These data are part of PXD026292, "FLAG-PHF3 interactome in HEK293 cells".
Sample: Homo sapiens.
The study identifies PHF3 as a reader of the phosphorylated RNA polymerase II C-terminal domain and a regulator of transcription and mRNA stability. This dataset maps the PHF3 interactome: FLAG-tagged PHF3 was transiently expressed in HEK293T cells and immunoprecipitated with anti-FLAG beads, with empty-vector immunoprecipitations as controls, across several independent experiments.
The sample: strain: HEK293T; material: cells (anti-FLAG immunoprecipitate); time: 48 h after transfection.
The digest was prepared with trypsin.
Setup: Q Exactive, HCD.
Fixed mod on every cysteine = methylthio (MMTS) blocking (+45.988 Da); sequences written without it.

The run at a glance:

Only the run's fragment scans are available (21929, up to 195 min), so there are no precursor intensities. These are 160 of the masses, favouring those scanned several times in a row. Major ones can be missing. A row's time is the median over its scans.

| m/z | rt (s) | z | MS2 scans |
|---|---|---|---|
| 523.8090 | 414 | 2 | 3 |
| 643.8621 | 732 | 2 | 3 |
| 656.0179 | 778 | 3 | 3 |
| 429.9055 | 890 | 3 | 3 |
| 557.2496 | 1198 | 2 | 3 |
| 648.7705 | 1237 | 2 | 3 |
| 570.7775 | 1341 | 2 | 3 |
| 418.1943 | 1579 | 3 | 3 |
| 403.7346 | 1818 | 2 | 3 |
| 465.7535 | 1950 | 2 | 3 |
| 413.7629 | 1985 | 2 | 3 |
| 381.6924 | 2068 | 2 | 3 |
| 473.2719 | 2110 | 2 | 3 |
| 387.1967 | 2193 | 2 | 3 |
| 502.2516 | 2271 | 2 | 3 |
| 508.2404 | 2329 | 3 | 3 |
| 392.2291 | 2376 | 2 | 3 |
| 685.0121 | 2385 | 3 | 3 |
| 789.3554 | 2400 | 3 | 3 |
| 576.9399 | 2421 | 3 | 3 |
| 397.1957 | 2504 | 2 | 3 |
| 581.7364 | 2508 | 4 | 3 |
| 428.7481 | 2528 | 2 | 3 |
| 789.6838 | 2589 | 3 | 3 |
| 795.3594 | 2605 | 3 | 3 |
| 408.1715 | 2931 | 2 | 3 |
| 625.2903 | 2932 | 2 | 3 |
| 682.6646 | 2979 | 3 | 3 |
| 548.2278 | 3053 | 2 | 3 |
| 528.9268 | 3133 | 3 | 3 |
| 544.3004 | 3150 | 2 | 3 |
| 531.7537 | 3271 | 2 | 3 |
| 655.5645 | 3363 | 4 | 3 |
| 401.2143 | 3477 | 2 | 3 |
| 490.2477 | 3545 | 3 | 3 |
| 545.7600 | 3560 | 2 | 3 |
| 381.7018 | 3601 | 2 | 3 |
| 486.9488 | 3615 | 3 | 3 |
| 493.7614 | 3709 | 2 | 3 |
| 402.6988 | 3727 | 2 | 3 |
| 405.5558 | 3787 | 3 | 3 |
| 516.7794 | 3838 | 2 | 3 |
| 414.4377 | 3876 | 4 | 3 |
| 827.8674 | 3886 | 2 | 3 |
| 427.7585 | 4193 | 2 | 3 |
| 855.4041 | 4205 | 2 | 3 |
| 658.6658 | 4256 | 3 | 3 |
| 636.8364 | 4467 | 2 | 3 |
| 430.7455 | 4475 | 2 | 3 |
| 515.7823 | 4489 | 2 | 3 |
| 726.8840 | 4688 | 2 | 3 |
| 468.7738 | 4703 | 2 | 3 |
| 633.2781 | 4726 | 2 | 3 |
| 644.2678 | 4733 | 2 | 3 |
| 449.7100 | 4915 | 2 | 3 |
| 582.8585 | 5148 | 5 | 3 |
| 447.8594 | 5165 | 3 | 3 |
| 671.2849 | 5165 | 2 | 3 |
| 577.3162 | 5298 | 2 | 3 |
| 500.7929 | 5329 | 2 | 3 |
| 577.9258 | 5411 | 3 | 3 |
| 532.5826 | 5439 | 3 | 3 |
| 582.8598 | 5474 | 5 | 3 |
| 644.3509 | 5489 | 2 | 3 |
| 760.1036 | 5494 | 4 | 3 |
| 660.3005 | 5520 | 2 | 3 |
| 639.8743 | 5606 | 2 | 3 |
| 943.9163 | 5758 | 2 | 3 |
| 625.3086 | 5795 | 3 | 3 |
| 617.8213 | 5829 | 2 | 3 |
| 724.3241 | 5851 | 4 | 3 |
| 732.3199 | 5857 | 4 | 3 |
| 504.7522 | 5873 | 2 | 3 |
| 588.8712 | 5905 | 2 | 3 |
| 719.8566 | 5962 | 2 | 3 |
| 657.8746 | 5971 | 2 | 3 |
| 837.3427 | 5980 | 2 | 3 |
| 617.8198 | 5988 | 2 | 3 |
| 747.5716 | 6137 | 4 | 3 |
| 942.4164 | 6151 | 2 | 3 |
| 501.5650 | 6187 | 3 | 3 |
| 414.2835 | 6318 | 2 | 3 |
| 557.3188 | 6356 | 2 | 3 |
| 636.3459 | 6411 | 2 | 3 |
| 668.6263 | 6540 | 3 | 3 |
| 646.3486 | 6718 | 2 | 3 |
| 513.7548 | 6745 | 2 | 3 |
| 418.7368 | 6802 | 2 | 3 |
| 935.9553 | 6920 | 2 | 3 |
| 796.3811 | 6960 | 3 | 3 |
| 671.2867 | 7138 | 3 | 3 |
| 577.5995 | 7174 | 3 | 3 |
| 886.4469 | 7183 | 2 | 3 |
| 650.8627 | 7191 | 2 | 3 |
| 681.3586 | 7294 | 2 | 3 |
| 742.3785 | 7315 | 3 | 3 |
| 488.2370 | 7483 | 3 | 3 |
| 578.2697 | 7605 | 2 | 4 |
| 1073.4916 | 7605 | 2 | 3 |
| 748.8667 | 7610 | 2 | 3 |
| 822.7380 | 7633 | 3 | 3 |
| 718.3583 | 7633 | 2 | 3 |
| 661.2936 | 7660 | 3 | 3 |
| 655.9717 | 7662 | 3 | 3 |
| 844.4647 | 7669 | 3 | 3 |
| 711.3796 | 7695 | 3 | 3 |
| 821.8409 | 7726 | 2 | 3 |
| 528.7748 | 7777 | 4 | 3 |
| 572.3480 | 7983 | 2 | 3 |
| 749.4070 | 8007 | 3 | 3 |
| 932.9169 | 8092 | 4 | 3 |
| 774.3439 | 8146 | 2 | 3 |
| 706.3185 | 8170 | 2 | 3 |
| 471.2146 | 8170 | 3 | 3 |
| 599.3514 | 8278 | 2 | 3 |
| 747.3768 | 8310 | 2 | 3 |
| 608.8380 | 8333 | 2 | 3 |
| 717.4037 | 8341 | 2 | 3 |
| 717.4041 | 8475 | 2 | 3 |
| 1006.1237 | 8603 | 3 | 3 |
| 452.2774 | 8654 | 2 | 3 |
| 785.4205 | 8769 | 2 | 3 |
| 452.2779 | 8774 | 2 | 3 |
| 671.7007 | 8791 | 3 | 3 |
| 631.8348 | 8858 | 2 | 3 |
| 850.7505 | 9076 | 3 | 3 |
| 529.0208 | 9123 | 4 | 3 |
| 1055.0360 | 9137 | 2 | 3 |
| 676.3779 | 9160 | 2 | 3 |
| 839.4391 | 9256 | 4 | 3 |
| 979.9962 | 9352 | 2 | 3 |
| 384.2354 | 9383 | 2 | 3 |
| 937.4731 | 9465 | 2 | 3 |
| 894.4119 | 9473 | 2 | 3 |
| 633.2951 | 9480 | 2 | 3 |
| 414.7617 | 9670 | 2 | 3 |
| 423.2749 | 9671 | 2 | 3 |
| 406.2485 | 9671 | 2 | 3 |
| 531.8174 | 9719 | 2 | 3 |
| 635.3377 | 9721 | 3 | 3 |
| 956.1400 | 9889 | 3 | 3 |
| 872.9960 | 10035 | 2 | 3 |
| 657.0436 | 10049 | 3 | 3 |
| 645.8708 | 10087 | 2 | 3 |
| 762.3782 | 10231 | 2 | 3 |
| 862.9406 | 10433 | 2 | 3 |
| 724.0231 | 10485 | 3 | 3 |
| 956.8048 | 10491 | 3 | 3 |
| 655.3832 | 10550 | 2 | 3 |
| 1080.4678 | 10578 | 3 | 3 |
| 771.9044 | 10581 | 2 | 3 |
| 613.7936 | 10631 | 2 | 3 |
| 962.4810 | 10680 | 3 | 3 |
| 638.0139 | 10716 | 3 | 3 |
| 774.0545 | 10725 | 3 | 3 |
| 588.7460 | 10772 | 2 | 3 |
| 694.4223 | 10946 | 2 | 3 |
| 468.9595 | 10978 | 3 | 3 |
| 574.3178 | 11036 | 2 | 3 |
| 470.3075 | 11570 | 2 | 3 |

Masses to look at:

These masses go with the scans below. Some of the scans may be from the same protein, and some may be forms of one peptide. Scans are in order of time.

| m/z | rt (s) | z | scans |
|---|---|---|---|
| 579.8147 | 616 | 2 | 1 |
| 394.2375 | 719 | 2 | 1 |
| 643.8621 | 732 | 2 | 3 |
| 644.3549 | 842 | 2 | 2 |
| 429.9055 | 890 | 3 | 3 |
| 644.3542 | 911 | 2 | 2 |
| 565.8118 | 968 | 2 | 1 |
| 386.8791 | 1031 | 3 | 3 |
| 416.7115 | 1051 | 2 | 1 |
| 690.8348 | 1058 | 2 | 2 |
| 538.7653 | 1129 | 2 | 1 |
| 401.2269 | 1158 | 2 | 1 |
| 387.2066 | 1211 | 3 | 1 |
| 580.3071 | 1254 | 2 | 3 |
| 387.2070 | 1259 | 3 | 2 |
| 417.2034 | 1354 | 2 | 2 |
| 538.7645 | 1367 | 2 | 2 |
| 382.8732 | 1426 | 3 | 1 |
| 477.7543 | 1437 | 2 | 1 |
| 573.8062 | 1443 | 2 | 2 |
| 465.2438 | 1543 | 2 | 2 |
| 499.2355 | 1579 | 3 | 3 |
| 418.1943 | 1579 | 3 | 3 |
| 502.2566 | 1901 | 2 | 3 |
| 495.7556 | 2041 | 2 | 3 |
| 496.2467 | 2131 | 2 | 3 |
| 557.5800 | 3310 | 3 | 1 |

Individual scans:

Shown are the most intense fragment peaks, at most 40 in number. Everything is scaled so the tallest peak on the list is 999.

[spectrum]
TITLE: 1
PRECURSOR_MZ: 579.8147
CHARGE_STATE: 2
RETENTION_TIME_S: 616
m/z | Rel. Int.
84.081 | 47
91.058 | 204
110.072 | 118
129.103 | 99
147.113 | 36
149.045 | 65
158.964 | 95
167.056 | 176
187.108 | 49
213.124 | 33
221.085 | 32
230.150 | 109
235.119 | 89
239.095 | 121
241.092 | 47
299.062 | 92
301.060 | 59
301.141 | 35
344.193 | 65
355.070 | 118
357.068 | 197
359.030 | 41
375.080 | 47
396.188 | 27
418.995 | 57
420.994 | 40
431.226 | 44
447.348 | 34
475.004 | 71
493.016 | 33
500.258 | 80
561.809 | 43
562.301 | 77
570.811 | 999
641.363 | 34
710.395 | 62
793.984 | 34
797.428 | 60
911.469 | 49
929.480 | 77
Peak annotations: 147.113: y1, 500.258: b5, 710.395: b7, 797.428: b8, 911.469: b9, 129.103: y1-H2O, 230.150: y2-H2O, 344.193: y3-H2O, 431.226: y4-H2O, 641.363: y6-H2O, 570.811: precursor-H2O++, 84.081: K-NH3 immonium
What it could be: {"RSNAAPLSNTK": 0.99}
From: PHD finger protein 3 (PHF3, Q92576)

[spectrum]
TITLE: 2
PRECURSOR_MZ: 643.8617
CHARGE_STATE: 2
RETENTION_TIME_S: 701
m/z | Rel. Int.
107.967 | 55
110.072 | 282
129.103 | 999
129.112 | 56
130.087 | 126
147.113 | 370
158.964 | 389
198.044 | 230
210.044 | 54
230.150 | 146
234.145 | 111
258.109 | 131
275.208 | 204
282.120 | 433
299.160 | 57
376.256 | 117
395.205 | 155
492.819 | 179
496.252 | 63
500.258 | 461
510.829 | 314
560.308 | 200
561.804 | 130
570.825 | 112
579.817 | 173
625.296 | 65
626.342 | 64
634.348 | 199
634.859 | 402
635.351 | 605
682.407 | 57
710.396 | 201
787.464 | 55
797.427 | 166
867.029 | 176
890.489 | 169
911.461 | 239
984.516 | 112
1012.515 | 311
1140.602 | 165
Relative to scan 1, the neutral mass is about 128.09 Da heavier. Shared peaks include that scan's b5, b7, b8, b9 and y1.
Peak annotations: 147.113: y1, 275.208: y2, 376.256: y3, 787.464: y7, 500.258: b5, 299.160: b6++, 710.396: b7, 797.427: b8, 911.461: b9, 1012.515: b10, 1140.602: b11, 129.103: y1-H2O, 130.087: y1-NH3, 560.308: y5-NH3, 561.804: b11-H2O++, 129.112: a1, 984.516: a10, 634.859: precursor-H2O++, 635.351: precursor-NH3++, 230.150: internal TK
What it could be: {"RSNAAPLSNTKK": 0.99}
From: PHD finger protein 3 (PHF3, Q92576)

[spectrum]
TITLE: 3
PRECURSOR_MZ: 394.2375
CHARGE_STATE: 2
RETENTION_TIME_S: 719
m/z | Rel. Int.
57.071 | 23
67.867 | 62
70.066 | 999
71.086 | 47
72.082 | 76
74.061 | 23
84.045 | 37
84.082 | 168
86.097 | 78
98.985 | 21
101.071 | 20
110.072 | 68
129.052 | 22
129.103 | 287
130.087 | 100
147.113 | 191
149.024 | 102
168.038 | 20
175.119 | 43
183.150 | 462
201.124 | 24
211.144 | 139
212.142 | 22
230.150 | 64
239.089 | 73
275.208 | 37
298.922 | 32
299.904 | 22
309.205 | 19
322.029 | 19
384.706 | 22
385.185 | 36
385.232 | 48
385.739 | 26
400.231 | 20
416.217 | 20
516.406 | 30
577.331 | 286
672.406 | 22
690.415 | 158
Against scan 2, the neutral mass is about 499.25 Da lighter. The peaks in common include that scan's y1 and y2. Moved by the same mass: that scan's b7 to 211.144 (b2 here).
Peak annotations: 147.113: y1, 275.208: y2, 577.331: y5, 690.415: y6, 211.144: b2, 129.103: y1-H2O, 130.087: y1-NH3, 672.406: y6-H2O, 183.150: a2, 385.232: precursor-H2O++, 201.124: internal LS, 230.150: internal TK, 416.217: internal LSNT, 70.066: P immonium, 74.061: T immonium, 84.082: K-NH3 immonium, 86.097: L/I immonium
What it could be: {"PLSNTKK": 0.90}
From: PHD finger protein 3 (PHF3, Q92576)

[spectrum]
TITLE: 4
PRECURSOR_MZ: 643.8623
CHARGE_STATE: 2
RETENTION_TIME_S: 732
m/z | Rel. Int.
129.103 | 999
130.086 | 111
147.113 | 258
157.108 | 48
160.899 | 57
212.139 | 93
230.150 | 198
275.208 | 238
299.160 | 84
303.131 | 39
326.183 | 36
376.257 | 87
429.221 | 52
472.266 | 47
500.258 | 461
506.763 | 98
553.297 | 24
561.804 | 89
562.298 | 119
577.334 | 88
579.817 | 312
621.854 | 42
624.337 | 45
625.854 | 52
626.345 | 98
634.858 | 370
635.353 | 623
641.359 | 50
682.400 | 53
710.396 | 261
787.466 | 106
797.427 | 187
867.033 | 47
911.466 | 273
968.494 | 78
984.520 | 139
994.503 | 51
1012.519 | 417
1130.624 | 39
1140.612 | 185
Same precursor as scan 2. The peaks in common include scan 2's b8, b9, b10, b11, y1, y2, y3 and y7.
Peak annotations: 147.113: y1, 275.208: y2, 376.257: y3, 577.334: y5, 787.466: y7, 1130.624: y11, 429.221: b4, 500.258: b5, 299.160: b6++, 710.396: b7, 797.427: b8, 911.466: b9, 1012.519: b10, 506.763: b10++, 1140.612: b11, 129.103: y1-H2O, 130.086: y1-NH3, 994.503: b10-H2O, 561.804: b11-H2O++, 562.298: b11-NH3++, 472.266: a5, 682.400: a7, 984.520: a10, 634.858: precursor-H2O++, 635.353: precursor-NH3++, 212.139: internal TK-H2O, 230.150: internal TK, 303.131: internal SNT, 641.359: internal PLSNTK
What it could be: {"RSNAAPLSNTKK": 0.99}
From: PHD finger protein 3 (PHF3, Q92576)

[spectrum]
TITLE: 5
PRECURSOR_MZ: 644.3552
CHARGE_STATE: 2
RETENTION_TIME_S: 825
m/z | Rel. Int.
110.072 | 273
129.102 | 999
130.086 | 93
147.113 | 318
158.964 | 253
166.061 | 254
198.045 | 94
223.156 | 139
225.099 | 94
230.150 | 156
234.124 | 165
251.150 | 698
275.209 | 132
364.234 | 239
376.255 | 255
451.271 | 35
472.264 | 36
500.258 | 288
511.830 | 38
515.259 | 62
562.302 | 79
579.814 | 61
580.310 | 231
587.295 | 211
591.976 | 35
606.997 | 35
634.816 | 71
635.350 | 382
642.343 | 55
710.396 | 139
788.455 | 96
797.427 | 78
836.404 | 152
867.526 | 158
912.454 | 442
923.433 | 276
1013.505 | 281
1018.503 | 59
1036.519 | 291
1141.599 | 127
Relative to scan 4, the neutral mass is about 0.99 Da heavier. Recurring here: that scan's b5, b7, b8, y1, y2 and y3. Shifted by that mass: that scan's b9 to 912.454, b10 to 1013.505, b11 to 1141.599, y7 to 788.455.
Peak annotations: 147.113: y1, 275.209: y2, 376.255: y3, 788.455: y7, 500.258: b5, 710.396: b7, 797.427: b8, 912.454: b9, 1013.505: b10, 1141.599: b11, 129.102: y1-H2O, 130.086: y1-NH3, 562.302: b11-H2O++, 472.264: a5, 635.350: precursor-H2O++, 642.343: internal PLSN[Deamidated]TK
What it could be: {"RSNAAPLSN[Deamidated]TKK": 0.99}
From: PHD finger protein 3 (PHF3, Q92576)

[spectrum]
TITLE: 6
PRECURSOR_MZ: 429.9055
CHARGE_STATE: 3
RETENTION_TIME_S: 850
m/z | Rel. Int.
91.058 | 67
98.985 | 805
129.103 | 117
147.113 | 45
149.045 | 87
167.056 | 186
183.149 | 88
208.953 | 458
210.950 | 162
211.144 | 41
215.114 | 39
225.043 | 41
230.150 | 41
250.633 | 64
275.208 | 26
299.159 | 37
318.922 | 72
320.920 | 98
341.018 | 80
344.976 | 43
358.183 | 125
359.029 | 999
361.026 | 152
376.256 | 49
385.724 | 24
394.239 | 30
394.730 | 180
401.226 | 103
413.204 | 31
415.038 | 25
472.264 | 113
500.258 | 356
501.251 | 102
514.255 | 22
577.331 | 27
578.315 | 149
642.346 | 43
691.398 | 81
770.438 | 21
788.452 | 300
Same neutral mass as scan 5, at another charge and at about the same time. The peaks in common include scan 5's b5, y1, y2, y3 and y7.
Peak annotations: 147.113: y1, 275.208: y2, 376.256: y3, 578.315: y5, 691.398: y6, 788.452: y7, 394.730: y7++, 358.183: b3, 215.114: b4++, 500.258: b5, 250.633: b5++, 299.159: b6++, 129.103: y1-H2O, 770.438: y7-H2O, 385.724: y7-H2O++, 472.264: a5, 413.204: internal PLSN[Deamidated], 514.255: internal PLSN[Deamidated]T, 642.346: internal PLSN[Deamidated]TK
What it could be: {"RSNAAPLSN[Deamidated]TKK": 0.95}
From: PHD finger protein 3 (PHF3, Q92576)

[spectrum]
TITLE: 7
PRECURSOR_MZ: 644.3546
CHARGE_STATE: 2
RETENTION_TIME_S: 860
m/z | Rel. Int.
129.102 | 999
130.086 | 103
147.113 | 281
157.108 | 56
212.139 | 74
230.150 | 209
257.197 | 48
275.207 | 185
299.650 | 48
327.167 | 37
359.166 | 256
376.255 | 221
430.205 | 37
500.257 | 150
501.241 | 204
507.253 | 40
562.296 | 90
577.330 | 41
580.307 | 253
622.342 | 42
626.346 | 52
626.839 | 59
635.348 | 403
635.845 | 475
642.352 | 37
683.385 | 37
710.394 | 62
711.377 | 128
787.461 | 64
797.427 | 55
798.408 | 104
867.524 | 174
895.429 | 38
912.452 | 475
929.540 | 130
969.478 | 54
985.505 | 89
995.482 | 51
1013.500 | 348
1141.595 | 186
The same neutral mass as scan 6, at another charge and at about the same time. A modification may sit on another residue here, which would move the fragments between the two sites. The peaks in common include that scan's y1, y2 and y3.
Peak annotations: 147.113: y1, 275.207: y2, 376.255: y3, 577.330: y5, 787.461: y7, 929.540: y9, 359.166: b3, 430.205: b4, 501.241: b5, 299.650: b6++, 711.377: b7, 798.408: b8, 912.452: b9, 1013.500: b10, 507.253: b10++, 1141.595: b11, 129.102: y1-H2O, 130.086: y1-NH3, 257.197: y2-H2O, 895.429: b9-NH3, 995.482: b10-H2O, 562.296: b11-H2O++, 683.385: a7, 985.505: a10, 635.348: precursor-H2O++, 635.845: precursor-NH3++, 212.139: internal TK-H2O, 230.150: internal TK
What it could be: {"RSN[Deamidated]AAPLSNTKK": 0.98}
From: PHD finger protein 3 (PHF3, Q92576)

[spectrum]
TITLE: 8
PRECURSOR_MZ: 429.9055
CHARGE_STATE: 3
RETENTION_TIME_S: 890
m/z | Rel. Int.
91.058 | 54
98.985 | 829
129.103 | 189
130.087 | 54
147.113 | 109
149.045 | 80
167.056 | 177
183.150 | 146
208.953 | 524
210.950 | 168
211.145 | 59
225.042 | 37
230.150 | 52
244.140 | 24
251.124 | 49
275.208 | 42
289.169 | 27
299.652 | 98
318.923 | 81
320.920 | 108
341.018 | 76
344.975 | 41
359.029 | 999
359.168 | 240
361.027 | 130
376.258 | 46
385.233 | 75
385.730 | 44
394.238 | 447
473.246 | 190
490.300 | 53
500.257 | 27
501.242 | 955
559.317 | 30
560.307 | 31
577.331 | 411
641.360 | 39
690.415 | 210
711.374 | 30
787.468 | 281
Same precursor as scan 6. A modification may sit on another residue here, which would move the fragments between the two sites. Shared peaks include scan 6's y1, y2 and y3.
Peak annotations: 147.113: y1, 275.208: y2, 376.258: y3, 490.300: y4, 577.331: y5, 289.169: y5++, 690.415: y6, 787.468: y7, 394.238: y7++, 244.140: b2, 359.168: b3, 501.242: b5, 251.124: b5++, 299.652: b6++, 711.374: b7, 129.103: y1-H2O, 130.087: y1-NH3, 559.317: y5-H2O, 560.307: y5-NH3, 385.233: y7-H2O++, 473.246: a5, 183.150: internal PL-CO, 211.145: internal PL, 230.150: internal TK, 641.360: internal PLSNTK
What it could be: {"RSN[Deamidated]AAPLSNTKK": 0.99}
From: PHD finger protein 3 (PHF3, Q92576)

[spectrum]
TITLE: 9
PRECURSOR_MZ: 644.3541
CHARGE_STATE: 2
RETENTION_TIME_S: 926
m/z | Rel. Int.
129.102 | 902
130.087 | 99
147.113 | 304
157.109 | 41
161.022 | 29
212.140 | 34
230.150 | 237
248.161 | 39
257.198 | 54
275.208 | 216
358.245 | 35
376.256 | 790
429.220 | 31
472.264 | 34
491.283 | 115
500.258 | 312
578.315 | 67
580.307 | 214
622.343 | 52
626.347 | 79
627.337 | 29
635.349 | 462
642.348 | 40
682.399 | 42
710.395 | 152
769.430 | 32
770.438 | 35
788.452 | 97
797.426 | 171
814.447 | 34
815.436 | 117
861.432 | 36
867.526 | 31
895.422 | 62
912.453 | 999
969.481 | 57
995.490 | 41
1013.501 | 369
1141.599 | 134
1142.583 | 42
Same precursor as scan 7. A modification may sit on another residue here, which would move the fragments between the two sites. Shared peaks include scan 7's b9, b10, b11, y1, y2 and y3.
Peak annotations: 147.113: y1, 275.208: y2, 376.256: y3, 491.283: y4, 578.315: y5, 788.452: y7, 429.220: b4, 500.258: b5, 710.395: b7, 797.426: b8, 912.453: b9, 1013.501: b10, 1141.599: b11, 129.102: y1-H2O, 130.087: y1-NH3, 257.198: y2-H2O, 358.245: y3-H2O, 770.438: y7-H2O, 895.422: b9-NH3, 995.490: b10-H2O, 472.264: a5, 682.399: a7, 769.430: a8, 635.349: precursor-H2O++, 212.140: internal TK-H2O, 230.150: internal TK, 642.348: internal PLSN[Deamidated]TK
What it could be: {"RSNAAPLSN[Deamidated]TKK": 0.99}
From: PHD finger protein 3 (PHF3, Q92576)

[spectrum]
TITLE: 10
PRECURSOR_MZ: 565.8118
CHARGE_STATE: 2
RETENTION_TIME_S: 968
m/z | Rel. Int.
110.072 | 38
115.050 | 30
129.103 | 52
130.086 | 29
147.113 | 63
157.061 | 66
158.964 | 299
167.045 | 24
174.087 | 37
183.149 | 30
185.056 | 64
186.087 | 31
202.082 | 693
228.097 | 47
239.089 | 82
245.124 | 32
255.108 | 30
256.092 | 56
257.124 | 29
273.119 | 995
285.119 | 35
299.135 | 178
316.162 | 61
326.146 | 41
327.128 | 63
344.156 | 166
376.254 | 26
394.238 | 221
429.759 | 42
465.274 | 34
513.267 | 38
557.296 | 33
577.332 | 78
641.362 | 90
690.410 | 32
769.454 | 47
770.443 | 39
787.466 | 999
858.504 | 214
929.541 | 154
Against scan 2, this peptide measures about 156.10 Da lighter. The peaks in common include that scan's y1, y3 and y7. Moved by the same mass: scan 2's b5 to 344.156 (b4 here).
Peak annotations: 147.113: y1, 376.254: y3, 577.332: y5, 690.410: y6, 787.466: y7, 394.238: y7++, 858.504: y8, 429.759: y8++, 929.541: y9, 465.274: y9++, 202.082: b2, 273.119: b3, 344.156: b4, 129.103: y1-H2O, 130.086: y1-NH3, 769.454: y7-H2O, 770.443: y7-NH3, 185.056: b2-NH3, 255.108: b3-H2O, 256.092: b3-NH3, 326.146: b4-H2O, 327.128: b4-NH3, 174.087: a2, 245.124: a3, 316.162: a4, 557.296: precursor-NH3++, 186.087: internal NA, 257.124: internal NAA, 513.267: internal PLSNT, 641.362: internal PLSNTK
What it could be: {"SNAAPLSNTKK": 0.99}
From: PHD finger protein 3 (PHF3, Q92576)

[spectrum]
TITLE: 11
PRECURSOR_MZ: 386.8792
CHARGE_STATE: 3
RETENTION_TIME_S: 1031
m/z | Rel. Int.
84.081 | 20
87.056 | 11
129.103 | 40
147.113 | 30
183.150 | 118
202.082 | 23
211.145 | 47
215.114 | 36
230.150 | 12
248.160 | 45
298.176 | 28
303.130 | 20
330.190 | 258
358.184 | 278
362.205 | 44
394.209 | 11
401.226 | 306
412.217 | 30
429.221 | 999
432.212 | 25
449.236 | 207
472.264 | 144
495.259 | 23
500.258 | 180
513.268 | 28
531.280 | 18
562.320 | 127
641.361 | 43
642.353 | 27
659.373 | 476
Compared with scan 2, this peptide measures about 128.09 Da lighter. Shared peaks include scan 2's b5 and y1. Shifted by that mass: that scan's y3 to 248.160 (y2 here), y7 to 659.373 (y6 here).
Peak annotations: 147.113: y1, 248.160: y2, 362.205: y3, 449.236: y4, 562.320: y5, 659.373: y6, 330.190: y6++, 401.226: y8++, 358.184: b3, 429.221: b4, 215.114: b4++, 500.258: b5, 129.103: y1-H2O, 230.150: y2-H2O, 432.212: y4-NH3, 641.361: y6-H2O, 642.353: y6-NH3, 472.264: a5, 183.150: internal PL-CO, 202.082: internal SN, 211.145: internal PL, 298.176: internal PLS, 303.130: internal SNT, 412.217: internal PLSN, 513.268: internal PLSNT, 84.081: K-NH3 immonium, 87.056: N immonium
What it could be: {"RSNAAPLSNTK": 0.99}
From: PHD finger protein 3 (PHF3, Q92576)

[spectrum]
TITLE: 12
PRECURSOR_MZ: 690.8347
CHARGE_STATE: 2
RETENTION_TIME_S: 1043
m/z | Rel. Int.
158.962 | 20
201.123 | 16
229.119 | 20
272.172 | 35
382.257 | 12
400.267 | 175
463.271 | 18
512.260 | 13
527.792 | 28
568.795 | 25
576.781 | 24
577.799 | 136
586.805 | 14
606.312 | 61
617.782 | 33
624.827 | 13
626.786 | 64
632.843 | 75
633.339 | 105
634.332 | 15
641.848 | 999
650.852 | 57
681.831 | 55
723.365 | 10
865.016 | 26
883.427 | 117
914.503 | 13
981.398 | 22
Peak annotations: 400.267: y3, 723.365: y5, 512.260: y8++, 576.781: y9++, 229.119: b2, 981.398: b8, 617.782: b10++, 382.257: y3-H2O, 463.271: y8-H3PO4++, 527.792: y9-H3PO4++, 883.427: b8-H3PO4, 568.795: b10-H3PO4++, 201.123: a2, 641.848: precursor-H3PO4++, 681.831: precursor-H2O++
What it could be: {"VEENSVRS[Phospho]PRK": 0.95}
From: PHD finger protein 3 (PHF3, Q92576)

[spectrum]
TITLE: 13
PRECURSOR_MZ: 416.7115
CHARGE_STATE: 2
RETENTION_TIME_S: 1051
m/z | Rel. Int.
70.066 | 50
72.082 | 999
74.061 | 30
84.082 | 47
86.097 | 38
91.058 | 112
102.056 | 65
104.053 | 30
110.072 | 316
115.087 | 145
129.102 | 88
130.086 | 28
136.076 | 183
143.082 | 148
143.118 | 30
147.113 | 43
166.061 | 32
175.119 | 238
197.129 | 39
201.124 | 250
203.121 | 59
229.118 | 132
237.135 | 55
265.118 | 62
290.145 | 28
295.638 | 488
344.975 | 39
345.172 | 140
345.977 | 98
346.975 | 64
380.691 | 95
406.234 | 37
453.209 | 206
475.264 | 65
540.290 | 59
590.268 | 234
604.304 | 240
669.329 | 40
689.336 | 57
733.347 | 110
Peak annotations: 175.119: y1, 290.145: y2, 453.209: y3, 590.268: y4, 295.638: y4++, 689.336: y5, 345.172: y5++, 380.691: y6++, 143.082: b2, 115.087: a2, 237.135: internal VH, 72.082: V immonium, 110.072: H immonium, 136.076: Y immonium
What it could be: {"AAVHYDR via the M+1 peak": 0.90, "VEENSVR": 0.05}
From: THO complex subunit 4 (ALYREF, Q86V81)

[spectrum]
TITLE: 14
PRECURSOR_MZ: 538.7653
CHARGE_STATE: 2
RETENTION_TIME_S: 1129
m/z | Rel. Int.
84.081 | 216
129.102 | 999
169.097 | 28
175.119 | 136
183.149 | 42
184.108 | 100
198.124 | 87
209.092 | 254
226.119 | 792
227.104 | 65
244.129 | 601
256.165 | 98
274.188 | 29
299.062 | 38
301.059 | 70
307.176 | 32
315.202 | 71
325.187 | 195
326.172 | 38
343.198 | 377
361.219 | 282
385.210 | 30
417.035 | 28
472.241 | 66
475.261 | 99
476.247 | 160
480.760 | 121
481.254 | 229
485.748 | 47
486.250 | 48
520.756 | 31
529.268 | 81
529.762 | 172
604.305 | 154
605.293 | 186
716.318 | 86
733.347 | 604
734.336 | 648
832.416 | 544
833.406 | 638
Peak annotations: 175.119: y1, 274.188: y2, 361.219: y3, 476.247: y4, 605.293: y5, 734.336: y6, 833.406: y7, 481.254: y8++, 244.129: b2, 343.198: b3, 472.241: b4, 716.318: b6, 226.119: b2-H2O, 227.104: b2-NH3, 325.187: b3-H2O, 326.172: b3-NH3, 315.202: a3, 529.762: precursor-H2O++, 84.081: K-NH3 immonium
What it could be: {"DKVEEN[Deamidated]SVR": 0.98}
From: PHD finger protein 3 (PHF3, Q92576)

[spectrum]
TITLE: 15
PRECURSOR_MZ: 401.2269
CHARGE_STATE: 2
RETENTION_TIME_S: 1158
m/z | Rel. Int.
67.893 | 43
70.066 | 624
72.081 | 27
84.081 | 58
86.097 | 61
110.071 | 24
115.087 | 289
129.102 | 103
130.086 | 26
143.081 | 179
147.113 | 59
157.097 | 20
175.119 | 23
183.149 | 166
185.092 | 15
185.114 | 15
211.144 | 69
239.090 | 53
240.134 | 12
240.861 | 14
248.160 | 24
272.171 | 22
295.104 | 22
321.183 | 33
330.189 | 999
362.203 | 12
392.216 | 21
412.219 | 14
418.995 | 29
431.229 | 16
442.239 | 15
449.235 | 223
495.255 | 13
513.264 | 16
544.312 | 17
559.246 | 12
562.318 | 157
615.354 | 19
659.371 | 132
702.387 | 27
Relative to scan 11, this peptide measures about 357.18 Da lighter. The peaks in common include that scan's y1, y2, y3, y4, y5, y6 and y6++. Shifted by that mass: scan 11's b5 to 143.081 (b2 here).
Peak annotations: 147.113: y1, 248.160: y2, 362.203: y3, 449.235: y4, 562.318: y5, 659.371: y6, 330.189: y6++, 143.081: b2, 240.134: b3, 129.102: y1-H2O, 130.086: y1-NH3, 431.229: y4-H2O, 544.312: y5-H2O, 321.183: y6-H2O++, 115.087: a2, 183.149: internal PL-CO, 211.144: internal PL, 412.219: internal PLSN, 513.264: internal PLSNT, 70.066: P immonium, 84.081: K-NH3 immonium, 86.097: L/I immonium
What it could be: {"AAPLSNTK": 0.99}
From: PHD finger protein 3 (PHF3, Q92576)

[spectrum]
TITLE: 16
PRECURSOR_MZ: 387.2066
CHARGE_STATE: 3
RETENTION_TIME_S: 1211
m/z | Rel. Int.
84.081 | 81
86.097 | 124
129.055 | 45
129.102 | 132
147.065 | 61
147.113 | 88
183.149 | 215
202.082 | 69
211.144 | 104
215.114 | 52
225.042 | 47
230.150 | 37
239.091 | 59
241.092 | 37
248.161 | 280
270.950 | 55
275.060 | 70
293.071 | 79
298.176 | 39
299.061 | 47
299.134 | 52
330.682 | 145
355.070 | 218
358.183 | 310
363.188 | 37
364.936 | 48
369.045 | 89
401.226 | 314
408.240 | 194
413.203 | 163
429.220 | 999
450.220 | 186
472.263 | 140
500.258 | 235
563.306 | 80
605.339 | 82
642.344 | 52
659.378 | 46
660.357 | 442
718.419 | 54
Compared with scan 11, this peptide measures about 0.98 Da heavier. The peaks in common include that scan's b3, b4, b4++, b5, y1 and y2. Shifted by that mass, divided by the ion's charge: that scan's y3 to 363.188, y4 to 450.220, y5 to 563.306, y6 to 660.357, y6++ to 330.682.
Peak annotations: 147.113: y1, 248.161: y2, 363.188: y3, 450.220: y4, 563.306: y5, 660.357: y6, 330.682: y6++, 358.183: b3, 429.220: b4, 215.114: b4++, 500.258: b5, 129.102: y1-H2O, 230.150: y2-H2O, 642.344: y6-H2O, 401.226: a4, 472.263: a5, 183.149: internal PL-CO, 202.082: internal SN, 211.144: internal PL, 298.176: internal PLS, 413.203: internal PLSN[Deamidated], 84.081: K-NH3 immonium, 86.097: L/I immonium
What it could be: {"RSNAAPLSN[Deamidated]TK": 0.98}
From: PHD finger protein 3 (PHF3, Q92576)

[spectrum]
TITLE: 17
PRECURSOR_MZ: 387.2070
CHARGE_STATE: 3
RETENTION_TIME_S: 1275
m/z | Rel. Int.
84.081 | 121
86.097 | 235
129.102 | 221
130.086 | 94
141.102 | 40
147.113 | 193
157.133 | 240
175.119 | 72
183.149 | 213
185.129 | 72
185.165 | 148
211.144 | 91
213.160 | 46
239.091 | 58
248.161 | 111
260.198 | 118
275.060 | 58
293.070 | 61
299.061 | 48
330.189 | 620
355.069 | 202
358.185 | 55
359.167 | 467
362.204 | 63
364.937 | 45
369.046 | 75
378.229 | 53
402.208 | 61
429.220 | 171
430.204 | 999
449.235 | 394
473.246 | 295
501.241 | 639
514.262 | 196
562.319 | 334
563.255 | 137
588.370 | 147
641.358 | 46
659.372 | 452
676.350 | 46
Against scan 11, this peptide measures about 0.98 Da heavier. Shared peaks include that scan's y1, y2, y3, y4, y5, y6 and y6++. Shifted by that mass: that scan's b3 to 359.167, b4 to 430.204, b5 to 501.241.
Peak annotations: 147.113: y1, 248.161: y2, 362.204: y3, 449.235: y4, 562.319: y5, 659.372: y6, 330.189: y6++, 359.167: b3, 430.204: b4, 501.241: b5, 129.102: y1-H2O, 130.086: y1-NH3, 641.358: y6-H2O, 402.208: a4, 473.246: a5, 183.149: internal PL-CO, 211.144: internal PL, 84.081: K-NH3 immonium, 86.097: L/I immonium
What it could be: {"RSN[Deamidated]AAPLSNTK": 0.98}
From: PHD finger protein 3 (PHF3, Q92576)

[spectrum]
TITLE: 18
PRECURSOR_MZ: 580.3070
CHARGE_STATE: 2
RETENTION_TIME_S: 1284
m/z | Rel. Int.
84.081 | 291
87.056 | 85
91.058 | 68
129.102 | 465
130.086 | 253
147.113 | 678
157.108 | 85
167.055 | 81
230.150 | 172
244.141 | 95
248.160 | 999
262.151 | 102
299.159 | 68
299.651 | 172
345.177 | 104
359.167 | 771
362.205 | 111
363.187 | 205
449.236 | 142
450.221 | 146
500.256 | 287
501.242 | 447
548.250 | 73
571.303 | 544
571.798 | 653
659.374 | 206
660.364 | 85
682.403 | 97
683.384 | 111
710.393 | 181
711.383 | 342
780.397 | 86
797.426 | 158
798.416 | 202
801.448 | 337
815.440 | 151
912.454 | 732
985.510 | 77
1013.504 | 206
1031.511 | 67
Same neutral mass as scan 17, in a different charge state and at about the same time. Shared peaks include scan 17's b3, b5, y1, y2, y3, y4 and y6.
Peak annotations: 147.113: y1, 248.160: y2, 362.205: y3, 449.236: y4, 659.374: y6, 801.448: y8, 244.141: b2, 359.167: b3, 501.242: b5, 299.651: b6++, 711.383: b7, 798.416: b8, 912.454: b9, 1013.504: b10, 129.102: y1-H2O, 130.086: y1-NH3, 230.150: y2-H2O, 345.177: y3-NH3, 780.397: b8-H2O, 683.384: a7, 985.510: a10, 571.303: precursor-H2O++, 571.798: precursor-NH3++, 84.081: K-NH3 immonium, 87.056: N immonium
What it could be: {"RSN[Deamidated]AAPLSNTK": 0.99}
From: PHD finger protein 3 (PHF3, Q92576)

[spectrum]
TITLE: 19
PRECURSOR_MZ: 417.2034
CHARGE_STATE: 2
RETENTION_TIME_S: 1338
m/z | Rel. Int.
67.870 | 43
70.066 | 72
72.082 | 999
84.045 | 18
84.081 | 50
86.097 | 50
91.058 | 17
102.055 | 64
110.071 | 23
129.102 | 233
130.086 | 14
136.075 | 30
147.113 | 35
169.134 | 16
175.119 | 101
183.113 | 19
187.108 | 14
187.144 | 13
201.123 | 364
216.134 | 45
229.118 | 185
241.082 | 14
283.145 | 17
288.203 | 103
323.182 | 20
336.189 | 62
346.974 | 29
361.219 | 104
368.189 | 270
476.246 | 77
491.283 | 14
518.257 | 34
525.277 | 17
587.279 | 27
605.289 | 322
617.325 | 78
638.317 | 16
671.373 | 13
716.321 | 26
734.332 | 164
Against scan 14, the neutral mass is about 243.12 Da lighter. Recurring here: scan 14's y1, y3, y4, y5 and y6. Shifted by that mass: scan 14's b4 to 229.118 (b2 here).
Peak annotations: 175.119: y1, 361.219: y3, 476.246: y4, 605.289: y5, 734.332: y6, 229.118: b2, 587.279: y5-H2O, 716.321: y6-H2O, 201.123: a2, 187.108: internal SV, 72.082: V immonium, 84.045: E-H2O immonium, 102.055: E immonium
What it could be: {"VEEN[Deamidated]SVR": 0.99}
From: PHD finger protein 3 (PHF3, Q92576)

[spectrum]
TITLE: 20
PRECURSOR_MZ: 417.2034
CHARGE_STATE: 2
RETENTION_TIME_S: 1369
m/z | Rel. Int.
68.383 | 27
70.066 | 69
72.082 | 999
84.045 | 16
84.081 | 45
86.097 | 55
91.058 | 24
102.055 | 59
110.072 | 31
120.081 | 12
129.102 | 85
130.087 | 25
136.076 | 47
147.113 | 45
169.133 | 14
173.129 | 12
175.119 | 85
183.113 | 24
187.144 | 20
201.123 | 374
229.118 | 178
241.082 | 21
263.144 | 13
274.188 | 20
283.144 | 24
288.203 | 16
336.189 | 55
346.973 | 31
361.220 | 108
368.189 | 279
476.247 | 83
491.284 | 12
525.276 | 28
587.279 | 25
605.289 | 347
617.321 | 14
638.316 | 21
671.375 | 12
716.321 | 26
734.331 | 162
Same precursor as scan 19. The peaks in common include scan 19's b2, y1, y3, y4, y5 and y6.
Peak annotations: 175.119: y1, 274.188: y2, 361.220: y3, 476.247: y4, 605.289: y5, 734.331: y6, 229.118: b2, 587.279: y5-H2O, 716.321: y6-H2O, 201.123: a2, 72.082: V immonium, 84.045: E-H2O immonium, 102.055: E immonium
What it could be: {"VEEN[Deamidated]SVR": 0.99}
From: PHD finger protein 3 (PHF3, Q92576)

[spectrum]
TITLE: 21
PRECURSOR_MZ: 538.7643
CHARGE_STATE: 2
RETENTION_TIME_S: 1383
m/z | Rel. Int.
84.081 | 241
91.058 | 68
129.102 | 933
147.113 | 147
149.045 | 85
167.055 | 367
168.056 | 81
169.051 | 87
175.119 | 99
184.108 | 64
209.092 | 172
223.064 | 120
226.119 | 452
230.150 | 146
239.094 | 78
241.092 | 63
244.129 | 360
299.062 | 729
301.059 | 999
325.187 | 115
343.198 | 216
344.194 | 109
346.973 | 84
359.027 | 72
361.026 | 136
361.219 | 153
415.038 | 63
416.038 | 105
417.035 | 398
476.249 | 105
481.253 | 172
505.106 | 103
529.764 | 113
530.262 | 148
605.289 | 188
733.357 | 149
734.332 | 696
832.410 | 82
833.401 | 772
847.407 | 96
Same precursor as scan 14, but 4 min later. Recurring here: scan 14's b3, y1, y3, y4, y5, y6, y7 and y8++.
Peak annotations: 175.119: y1, 361.219: y3, 476.249: y4, 605.289: y5, 734.332: y6, 833.401: y7, 481.253: y8++, 244.129: b2, 343.198: b3, 344.194: y3-NH3, 226.119: b2-H2O, 325.187: b3-H2O, 529.764: precursor-H2O++, 84.081: K-NH3 immonium, 530.262: precursor-H2O++ isotope
What it could be: {"DKVEEN[Deamidated]SVR": 0.99}
From: PHD finger protein 3 (PHF3, Q92576)

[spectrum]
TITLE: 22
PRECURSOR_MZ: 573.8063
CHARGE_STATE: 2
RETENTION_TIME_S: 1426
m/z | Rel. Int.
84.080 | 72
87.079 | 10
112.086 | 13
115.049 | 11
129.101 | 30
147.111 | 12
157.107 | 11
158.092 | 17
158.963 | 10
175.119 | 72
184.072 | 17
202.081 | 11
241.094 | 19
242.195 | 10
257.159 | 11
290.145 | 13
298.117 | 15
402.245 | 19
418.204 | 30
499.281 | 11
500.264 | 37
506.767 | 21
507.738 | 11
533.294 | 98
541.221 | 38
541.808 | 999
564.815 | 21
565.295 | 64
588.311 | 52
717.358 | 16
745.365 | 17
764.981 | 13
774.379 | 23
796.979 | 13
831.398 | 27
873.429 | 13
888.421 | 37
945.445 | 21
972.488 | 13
Peak annotations: 175.119: y1, 402.245: y3, 745.365: b6, 873.429: b7, 972.488: b8, 157.107: y1-H2O, 158.092: y1-NH3, 257.159: y2-NH3, 242.195: a2, 541.808: precursor-CH4SO++, 565.295: precursor-NH3++, 112.086: R-NH3 immonium
What it could be: {"RLM[Oxidation]AQEQVR": 0.55, "other": 0.45}
From: PHD finger protein 3 (PHF3, Q92576), if the peptide is right

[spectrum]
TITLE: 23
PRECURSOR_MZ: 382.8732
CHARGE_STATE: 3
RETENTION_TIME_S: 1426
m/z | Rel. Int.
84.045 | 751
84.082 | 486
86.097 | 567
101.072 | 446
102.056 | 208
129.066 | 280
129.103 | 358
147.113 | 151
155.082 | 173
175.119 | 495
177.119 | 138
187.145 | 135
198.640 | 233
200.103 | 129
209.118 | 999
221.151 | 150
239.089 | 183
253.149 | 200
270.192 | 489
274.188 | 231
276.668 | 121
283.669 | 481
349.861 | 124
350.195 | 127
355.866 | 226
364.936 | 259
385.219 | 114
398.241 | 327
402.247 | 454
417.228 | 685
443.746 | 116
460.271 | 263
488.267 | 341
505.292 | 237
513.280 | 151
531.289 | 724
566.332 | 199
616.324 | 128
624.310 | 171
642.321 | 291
Peak annotations: 175.119: y1, 274.188: y2, 402.247: y3, 531.289: y4, 270.192: b2, 417.228: b3, 209.118: b3++, 488.267: b4, 616.324: b5, 385.219: y3-NH3, 513.280: y4-H2O, 642.321: y5-NH3, 460.271: a4, 200.103: internal AQ, 84.045: E-H2O immonium, 86.097: L/I immonium, 101.072: Q immonium, 102.056: E immonium
What it could be: {"RLM[Oxidation]AQEQVR": 0.99}
From: PHD finger protein 3 (PHF3, Q92576)

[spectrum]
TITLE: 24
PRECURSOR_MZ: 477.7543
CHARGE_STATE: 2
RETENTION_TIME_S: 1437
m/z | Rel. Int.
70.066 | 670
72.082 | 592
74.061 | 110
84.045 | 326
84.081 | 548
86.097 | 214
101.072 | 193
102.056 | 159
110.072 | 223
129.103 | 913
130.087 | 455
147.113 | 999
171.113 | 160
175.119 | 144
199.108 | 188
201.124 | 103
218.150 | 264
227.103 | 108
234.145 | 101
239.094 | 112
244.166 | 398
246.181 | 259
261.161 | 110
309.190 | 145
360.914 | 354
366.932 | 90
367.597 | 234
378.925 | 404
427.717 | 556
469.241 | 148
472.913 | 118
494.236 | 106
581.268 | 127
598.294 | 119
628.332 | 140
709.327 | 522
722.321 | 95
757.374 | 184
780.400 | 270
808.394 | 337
Peak annotations: 147.113: y1, 246.181: y2, 309.190: y5++, 494.236: b4, 581.268: b5, 709.327: b6, 808.394: b7, 129.103: y1-H2O, 130.087: y1-NH3, 84.045: a1, 780.400: a7, 469.241: precursor-NH3++, 199.108: internal PE-CO, 227.103: internal PE, 598.294: internal PERSQ, 70.066: P immonium, 72.082: V immonium, 84.081: K-NH3 immonium, 101.072: Q immonium, 102.056: E immonium
What it could be: {"[Gln->pyro-Glu]-QPERSQVK": 0.99}
From: PHD finger protein 3 (PHF3, Q92576)

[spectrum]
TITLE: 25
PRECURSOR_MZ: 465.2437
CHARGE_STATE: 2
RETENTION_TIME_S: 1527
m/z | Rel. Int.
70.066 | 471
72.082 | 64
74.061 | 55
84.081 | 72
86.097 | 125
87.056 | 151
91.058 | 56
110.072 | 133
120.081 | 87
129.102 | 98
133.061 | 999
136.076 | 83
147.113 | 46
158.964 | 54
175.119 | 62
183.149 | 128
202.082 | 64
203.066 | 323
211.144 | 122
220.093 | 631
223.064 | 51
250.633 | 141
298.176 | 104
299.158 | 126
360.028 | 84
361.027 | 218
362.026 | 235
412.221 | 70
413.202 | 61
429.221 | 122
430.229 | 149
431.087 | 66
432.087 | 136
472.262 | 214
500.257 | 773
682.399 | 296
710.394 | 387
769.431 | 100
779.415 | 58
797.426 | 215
Compared with scan 1, the neutral mass is about 229.14 Da lighter. Shared peaks include that scan's b5, b7 and b8.
Peak annotations: 133.061: y1, 220.093: y2, 430.229: y4, 429.221: b4, 500.257: b5, 250.633: b5++, 299.158: b6++, 710.394: b7, 797.426: b8, 202.082: y2-H2O, 203.066: y2-NH3, 412.221: y4-H2O, 413.202: y4-NH3, 779.415: b8-H2O, 472.262: a5, 682.399: a7, 769.431: a8, 183.149: internal PL-CO, 211.144: internal PL, 298.176: internal PLS, 70.066: P immonium, 86.097: L/I immonium, 87.056: N immonium
What it could be: {"RSNAAPLSN": 0.99}
From: PHD finger protein 3 (PHF3, Q92576)

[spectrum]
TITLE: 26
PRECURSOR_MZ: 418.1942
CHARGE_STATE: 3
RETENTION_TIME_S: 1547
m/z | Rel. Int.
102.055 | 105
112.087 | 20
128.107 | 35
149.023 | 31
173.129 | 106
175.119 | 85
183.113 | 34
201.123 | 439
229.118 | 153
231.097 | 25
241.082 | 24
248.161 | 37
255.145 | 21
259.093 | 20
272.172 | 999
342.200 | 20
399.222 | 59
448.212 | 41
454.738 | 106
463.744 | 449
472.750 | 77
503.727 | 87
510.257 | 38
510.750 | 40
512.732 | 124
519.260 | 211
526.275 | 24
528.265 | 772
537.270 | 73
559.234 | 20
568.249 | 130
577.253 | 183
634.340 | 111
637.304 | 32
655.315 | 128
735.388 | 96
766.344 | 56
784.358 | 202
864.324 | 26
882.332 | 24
Against scan 12, this peptide measures about 128.09 Da lighter. Shared peaks include scan 12's b2. Shifted by that mass, divided by the ion's charge: scan 12's y3 to 272.172 (y2 here), y8++ to 448.212 (y7++ here), y9++ to 512.732 (y8++ here).
Peak annotations: 175.119: y1, 272.172: y2, 448.212: y7++, 512.732: y8++, 577.253: y9++, 229.118: b2, 559.234: b5, 255.145: y2-NH3, 342.200: y6-H3PO4++, 399.222: y7-H3PO4++, 463.744: y8-H3PO4++, 503.727: y8-H2O++, 528.265: y9-H3PO4++, 568.249: y9-H2O++, 201.123: a2, 231.097: internal EE-CO, 241.082: internal EE-H2O, 259.093: internal EE, 102.055: E immonium, 112.087: R-NH3 immonium
What it could be: {"VEENSVRS[Phospho]PR": 0.95}
From: PHD finger protein 3 (PHF3, Q92576)

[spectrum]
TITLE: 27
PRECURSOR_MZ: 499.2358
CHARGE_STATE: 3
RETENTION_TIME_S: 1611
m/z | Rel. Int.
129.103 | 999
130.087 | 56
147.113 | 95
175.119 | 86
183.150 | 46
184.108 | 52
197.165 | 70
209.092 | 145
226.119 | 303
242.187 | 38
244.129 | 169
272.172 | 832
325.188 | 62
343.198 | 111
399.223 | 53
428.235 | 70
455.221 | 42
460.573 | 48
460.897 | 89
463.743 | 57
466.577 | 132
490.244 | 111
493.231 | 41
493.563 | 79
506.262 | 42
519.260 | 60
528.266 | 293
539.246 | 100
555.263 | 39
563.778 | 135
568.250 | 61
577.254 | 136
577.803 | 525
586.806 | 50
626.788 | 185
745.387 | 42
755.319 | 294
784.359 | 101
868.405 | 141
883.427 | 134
Relative to scan 26, the neutral mass is about 243.12 Da heavier. The peaks in common include scan 26's y1, y2 and y9++.
Peak annotations: 175.119: y1, 272.172: y2, 577.254: y9++, 626.788: y10++, 244.129: b2, 343.198: b3, 399.223: y7-H3PO4++, 463.743: y8-H3PO4++, 528.266: y9-H3PO4++, 568.250: y9-H2O++, 577.803: y10-H3PO4++, 226.119: b2-H2O, 325.188: b3-H2O, 563.778: b10-H3PO4++, 466.577: precursor-H3PO4+++, 493.231: precursor-H2O+++, 493.563: precursor-NH3+++
What it could be: {"DKVEENSVRS[Phospho]PR": 0.95}
From: PHD finger protein 3 (PHF3, Q92576)

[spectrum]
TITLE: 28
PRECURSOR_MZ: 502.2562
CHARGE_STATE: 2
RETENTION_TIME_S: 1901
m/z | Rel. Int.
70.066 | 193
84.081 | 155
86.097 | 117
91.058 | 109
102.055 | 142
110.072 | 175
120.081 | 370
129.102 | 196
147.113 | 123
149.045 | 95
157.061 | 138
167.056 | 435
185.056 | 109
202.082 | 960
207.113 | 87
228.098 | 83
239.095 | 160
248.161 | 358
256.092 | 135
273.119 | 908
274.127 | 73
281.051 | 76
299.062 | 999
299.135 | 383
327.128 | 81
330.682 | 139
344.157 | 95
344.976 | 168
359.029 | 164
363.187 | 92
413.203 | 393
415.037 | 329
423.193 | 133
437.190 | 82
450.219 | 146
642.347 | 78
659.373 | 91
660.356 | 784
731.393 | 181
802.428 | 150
Against scan 16, this peptide measures about 156.10 Da lighter. Recurring here: scan 16's y1, y2, y3, y4, y6 and y6++. Shifted by that mass: that scan's b3 to 202.082 (b2 here), b4 to 273.119 (b3 here), b5 to 344.157 (b4 here).
Peak annotations: 147.113: y1, 248.161: y2, 363.187: y3, 450.219: y4, 660.356: y6, 330.682: y6++, 731.393: y7, 802.428: y8, 202.082: b2, 273.119: b3, 344.157: b4, 129.102: y1-H2O, 642.347: y6-H2O, 185.056: b2-NH3, 256.092: b3-NH3, 327.128: b4-NH3, 413.203: internal PLSN[Deamidated], 70.066: P immonium, 84.081: K-NH3 immonium, 86.097: L/I immonium
What it could be: {"SNAAPLSN[Deamidated]TK": 0.99}
From: PHD finger protein 3 (PHF3, Q92576)

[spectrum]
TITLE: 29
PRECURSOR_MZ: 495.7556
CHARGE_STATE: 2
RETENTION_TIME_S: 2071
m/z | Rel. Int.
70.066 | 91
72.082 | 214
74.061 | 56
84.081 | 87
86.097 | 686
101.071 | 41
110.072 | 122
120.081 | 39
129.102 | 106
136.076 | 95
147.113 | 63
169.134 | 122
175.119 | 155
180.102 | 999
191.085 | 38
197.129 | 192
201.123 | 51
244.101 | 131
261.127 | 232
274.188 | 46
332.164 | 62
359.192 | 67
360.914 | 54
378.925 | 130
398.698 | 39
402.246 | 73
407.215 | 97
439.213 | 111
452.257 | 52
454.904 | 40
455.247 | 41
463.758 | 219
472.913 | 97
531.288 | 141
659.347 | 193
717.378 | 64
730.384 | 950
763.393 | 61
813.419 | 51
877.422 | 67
Against scan 23, the neutral mass is about 156.10 Da lighter. The peaks in common include scan 23's y1, y2, y3 and y4. Shifted by that mass: scan 23's b3 to 261.127 (b2 here), b4 to 332.164 (b3 here).
Peak annotations: 175.119: y1, 274.188: y2, 402.246: y3, 531.288: y4, 659.347: y5, 730.384: y6, 877.422: y7, 439.213: y7++, 261.127: b2, 332.164: b3, 813.419: y7-CH4SO, 407.215: y7-CH4SO++, 197.129: b2-CH4SO, 463.758: precursor-CH4SO++, 72.082: V immonium, 86.097: L/I immonium, 101.071: Q immonium
What it could be: {"LM[Oxidation]AQEQVR": 0.99}
From: PHD finger protein 3 (PHF3, Q92576)

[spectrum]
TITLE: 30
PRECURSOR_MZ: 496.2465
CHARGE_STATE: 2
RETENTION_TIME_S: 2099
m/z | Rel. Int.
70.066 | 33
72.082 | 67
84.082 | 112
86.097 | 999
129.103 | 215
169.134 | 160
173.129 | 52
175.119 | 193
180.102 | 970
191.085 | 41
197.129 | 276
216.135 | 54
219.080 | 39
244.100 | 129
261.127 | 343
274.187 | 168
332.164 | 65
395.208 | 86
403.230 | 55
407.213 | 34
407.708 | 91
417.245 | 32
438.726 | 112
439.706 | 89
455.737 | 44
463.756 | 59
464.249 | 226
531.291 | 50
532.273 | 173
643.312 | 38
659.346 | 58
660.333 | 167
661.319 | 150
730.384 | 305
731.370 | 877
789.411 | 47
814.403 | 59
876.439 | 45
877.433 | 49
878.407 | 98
Compared with scan 29, the neutral mass is about 0.98 Da heavier. Recurring here: that scan's b2, b3, y1 and y2. Moved by the same mass: that scan's y3 to 403.230, y4 to 532.273, y5 to 660.333, y6 to 731.370, y7 to 878.407.
Peak annotations: 175.119: y1, 274.187: y2, 403.230: y3, 532.273: y4, 660.333: y5, 731.370: y6, 878.407: y7, 439.706: y7++, 261.127: b2, 332.164: b3, 814.403: y7-CH4SO, 407.708: y7-CH4SO++, 197.129: b2-CH4SO, 464.249: precursor-CH4SO++, 191.085: internal M[Oxidation]A-CO, 219.080: internal M[Oxidation]A, 72.082: V immonium, 86.097: L/I immonium
What it could be: {"LM[Oxidation]AQEQ[Deamidated]VR": 0.98}
From: PHD finger protein 3 (PHF3, Q92576)

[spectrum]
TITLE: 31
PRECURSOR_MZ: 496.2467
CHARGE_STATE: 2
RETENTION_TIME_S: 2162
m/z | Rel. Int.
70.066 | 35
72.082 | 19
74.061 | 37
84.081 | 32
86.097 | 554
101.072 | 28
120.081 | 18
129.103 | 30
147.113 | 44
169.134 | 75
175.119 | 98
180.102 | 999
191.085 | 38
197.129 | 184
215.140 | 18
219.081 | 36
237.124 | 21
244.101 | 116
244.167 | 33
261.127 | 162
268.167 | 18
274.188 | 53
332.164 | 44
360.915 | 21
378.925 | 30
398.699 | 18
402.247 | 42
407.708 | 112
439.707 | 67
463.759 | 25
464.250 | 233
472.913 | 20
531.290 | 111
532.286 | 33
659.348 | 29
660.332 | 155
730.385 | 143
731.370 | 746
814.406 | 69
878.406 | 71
Same precursor as scan 30. A modification may sit on another residue here, which would move the fragments between the two sites. Shared peaks include scan 30's b2, b3, y1, y2, y5, y6, y7 and y7++.
Peak annotations: 175.119: y1, 274.188: y2, 402.247: y3, 531.290: y4, 660.332: y5, 731.370: y6, 878.406: y7, 439.707: y7++, 261.127: b2, 332.164: b3, 814.406: y7-CH4SO, 407.708: y7-CH4SO++, 197.129: b2-CH4SO, 268.167: b3-CH4SO, 464.250: precursor-CH4SO++, 191.085: internal M[Oxidation]A-CO, 219.081: internal M[Oxidation]A, 72.082: V immonium, 86.097: L/I immonium, 101.072: Q immonium
What it could be: {"LM[Oxidation]AQ[Deamidated]EQVR": 0.99}
From: PHD finger protein 3 (PHF3, Q92576)

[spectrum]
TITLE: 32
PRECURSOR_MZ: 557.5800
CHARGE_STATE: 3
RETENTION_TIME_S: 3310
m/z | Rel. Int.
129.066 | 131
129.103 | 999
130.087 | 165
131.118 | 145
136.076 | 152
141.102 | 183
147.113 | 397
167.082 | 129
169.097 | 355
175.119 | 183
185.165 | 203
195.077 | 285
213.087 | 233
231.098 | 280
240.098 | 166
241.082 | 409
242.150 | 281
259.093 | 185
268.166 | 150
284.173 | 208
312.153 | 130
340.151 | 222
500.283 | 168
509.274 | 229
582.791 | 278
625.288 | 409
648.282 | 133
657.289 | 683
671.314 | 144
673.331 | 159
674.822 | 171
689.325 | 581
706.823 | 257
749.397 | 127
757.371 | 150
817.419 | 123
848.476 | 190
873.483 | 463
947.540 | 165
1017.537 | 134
Peak annotations: 147.113: y1, 284.173: y2, 689.325: y5, 817.419: y6, 1017.537: y8, 509.274: y8++, 582.791: y9++, 657.289: y10++, 706.823: y11++, 259.093: b2, 129.103: y1-H2O, 130.087: y1-NH3, 671.314: y5-H2O, 625.288: y10-CH4SO++, 648.282: y10-H2O++, 674.822: y11-CH4SO++, 241.082: b2-H2O, 340.151: b3-H2O, 231.098: a2, 242.150: internal KP[Oxidation], 136.076: Y immonium
What it could be: {"EEVCM[Oxidation]SLKP[Oxidation]EYHK": 0.70, "other": 0.30}
From: PHD finger protein 3 (PHF3, Q92576), if the peptide is right

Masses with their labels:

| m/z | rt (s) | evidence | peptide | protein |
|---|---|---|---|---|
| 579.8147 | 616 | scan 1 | RSNAAPLSNTK | PHF3 |
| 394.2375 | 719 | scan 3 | PLSNTKK | PHF3 |
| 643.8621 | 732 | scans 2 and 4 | RSNAAPLSNTKK | PHF3 |
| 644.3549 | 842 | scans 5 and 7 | RSNAAPLSN[Deamidated]TKK | PHF3 |
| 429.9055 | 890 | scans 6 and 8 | RSN[Deamidated]AAPLSNTKK | PHF3 |
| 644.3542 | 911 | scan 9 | RSNAAPLSN[Deamidated]TKK | PHF3 |
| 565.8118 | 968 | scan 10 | SNAAPLSNTKK | PHF3 |
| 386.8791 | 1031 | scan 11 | RSNAAPLSNTK | PHF3 |
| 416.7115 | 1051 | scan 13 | AAVHYDR via the M+1 peak | ALYREF |
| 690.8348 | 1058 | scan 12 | VEENSVRS[Phospho]PRK | PHF3 |
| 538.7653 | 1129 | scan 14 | DKVEEN[Deamidated]SVR | PHF3 |
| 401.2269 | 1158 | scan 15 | AAPLSNTK | PHF3 |
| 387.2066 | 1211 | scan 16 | RSNAAPLSN[Deamidated]TK | PHF3 |
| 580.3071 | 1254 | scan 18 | RSN[Deamidated]AAPLSNTK | PHF3 |
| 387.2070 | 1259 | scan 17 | RSN[Deamidated]AAPLSNTK | PHF3 |
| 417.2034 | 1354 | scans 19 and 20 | VEEN[Deamidated]SVR | PHF3 |
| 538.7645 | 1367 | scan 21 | DKVEEN[Deamidated]SVR | PHF3 |
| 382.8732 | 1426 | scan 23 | RLM[Oxidation]AQEQVR | PHF3 |
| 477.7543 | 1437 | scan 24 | [Gln->pyro-Glu]-QPERSQVK | PHF3 |
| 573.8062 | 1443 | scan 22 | RLM[Oxidation]AQEQVR (uncertain) | PHF3, if the peptide is right |
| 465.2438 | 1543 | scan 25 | RSNAAPLSN | PHF3 |
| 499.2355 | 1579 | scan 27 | DKVEENSVRS[Phospho]PR | PHF3 |
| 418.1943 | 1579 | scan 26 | VEENSVRS[Phospho]PR | PHF3 |
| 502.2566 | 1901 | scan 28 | SNAAPLSN[Deamidated]TK | PHF3 |
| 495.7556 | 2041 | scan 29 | LM[Oxidation]AQEQVR | PHF3 |
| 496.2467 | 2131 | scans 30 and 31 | LM[Oxidation]AQ[Deamidated]EQVR | PHF3 |
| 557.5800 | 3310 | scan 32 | EEVCM[Oxidation]SLKP[Oxidation]EYHK (uncertain) | PHF3, if the peptide is right |

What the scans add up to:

- Scans 1, 2, 3, 4, 5, 6, 7, 8, 9, 10, 11, 12, 14, 15, 16, 17, 18, 19, 20, 21, 23, 24, 25, 26, 27, 28, 29, 30 and 31: 15 peptides of PHD finger protein 3 (PHF3, Q92576). These scans cover residues 116-128, 131-139, 149-160 and 175-182 of its 2039 residues. Scans 22 and 32 may belong here too.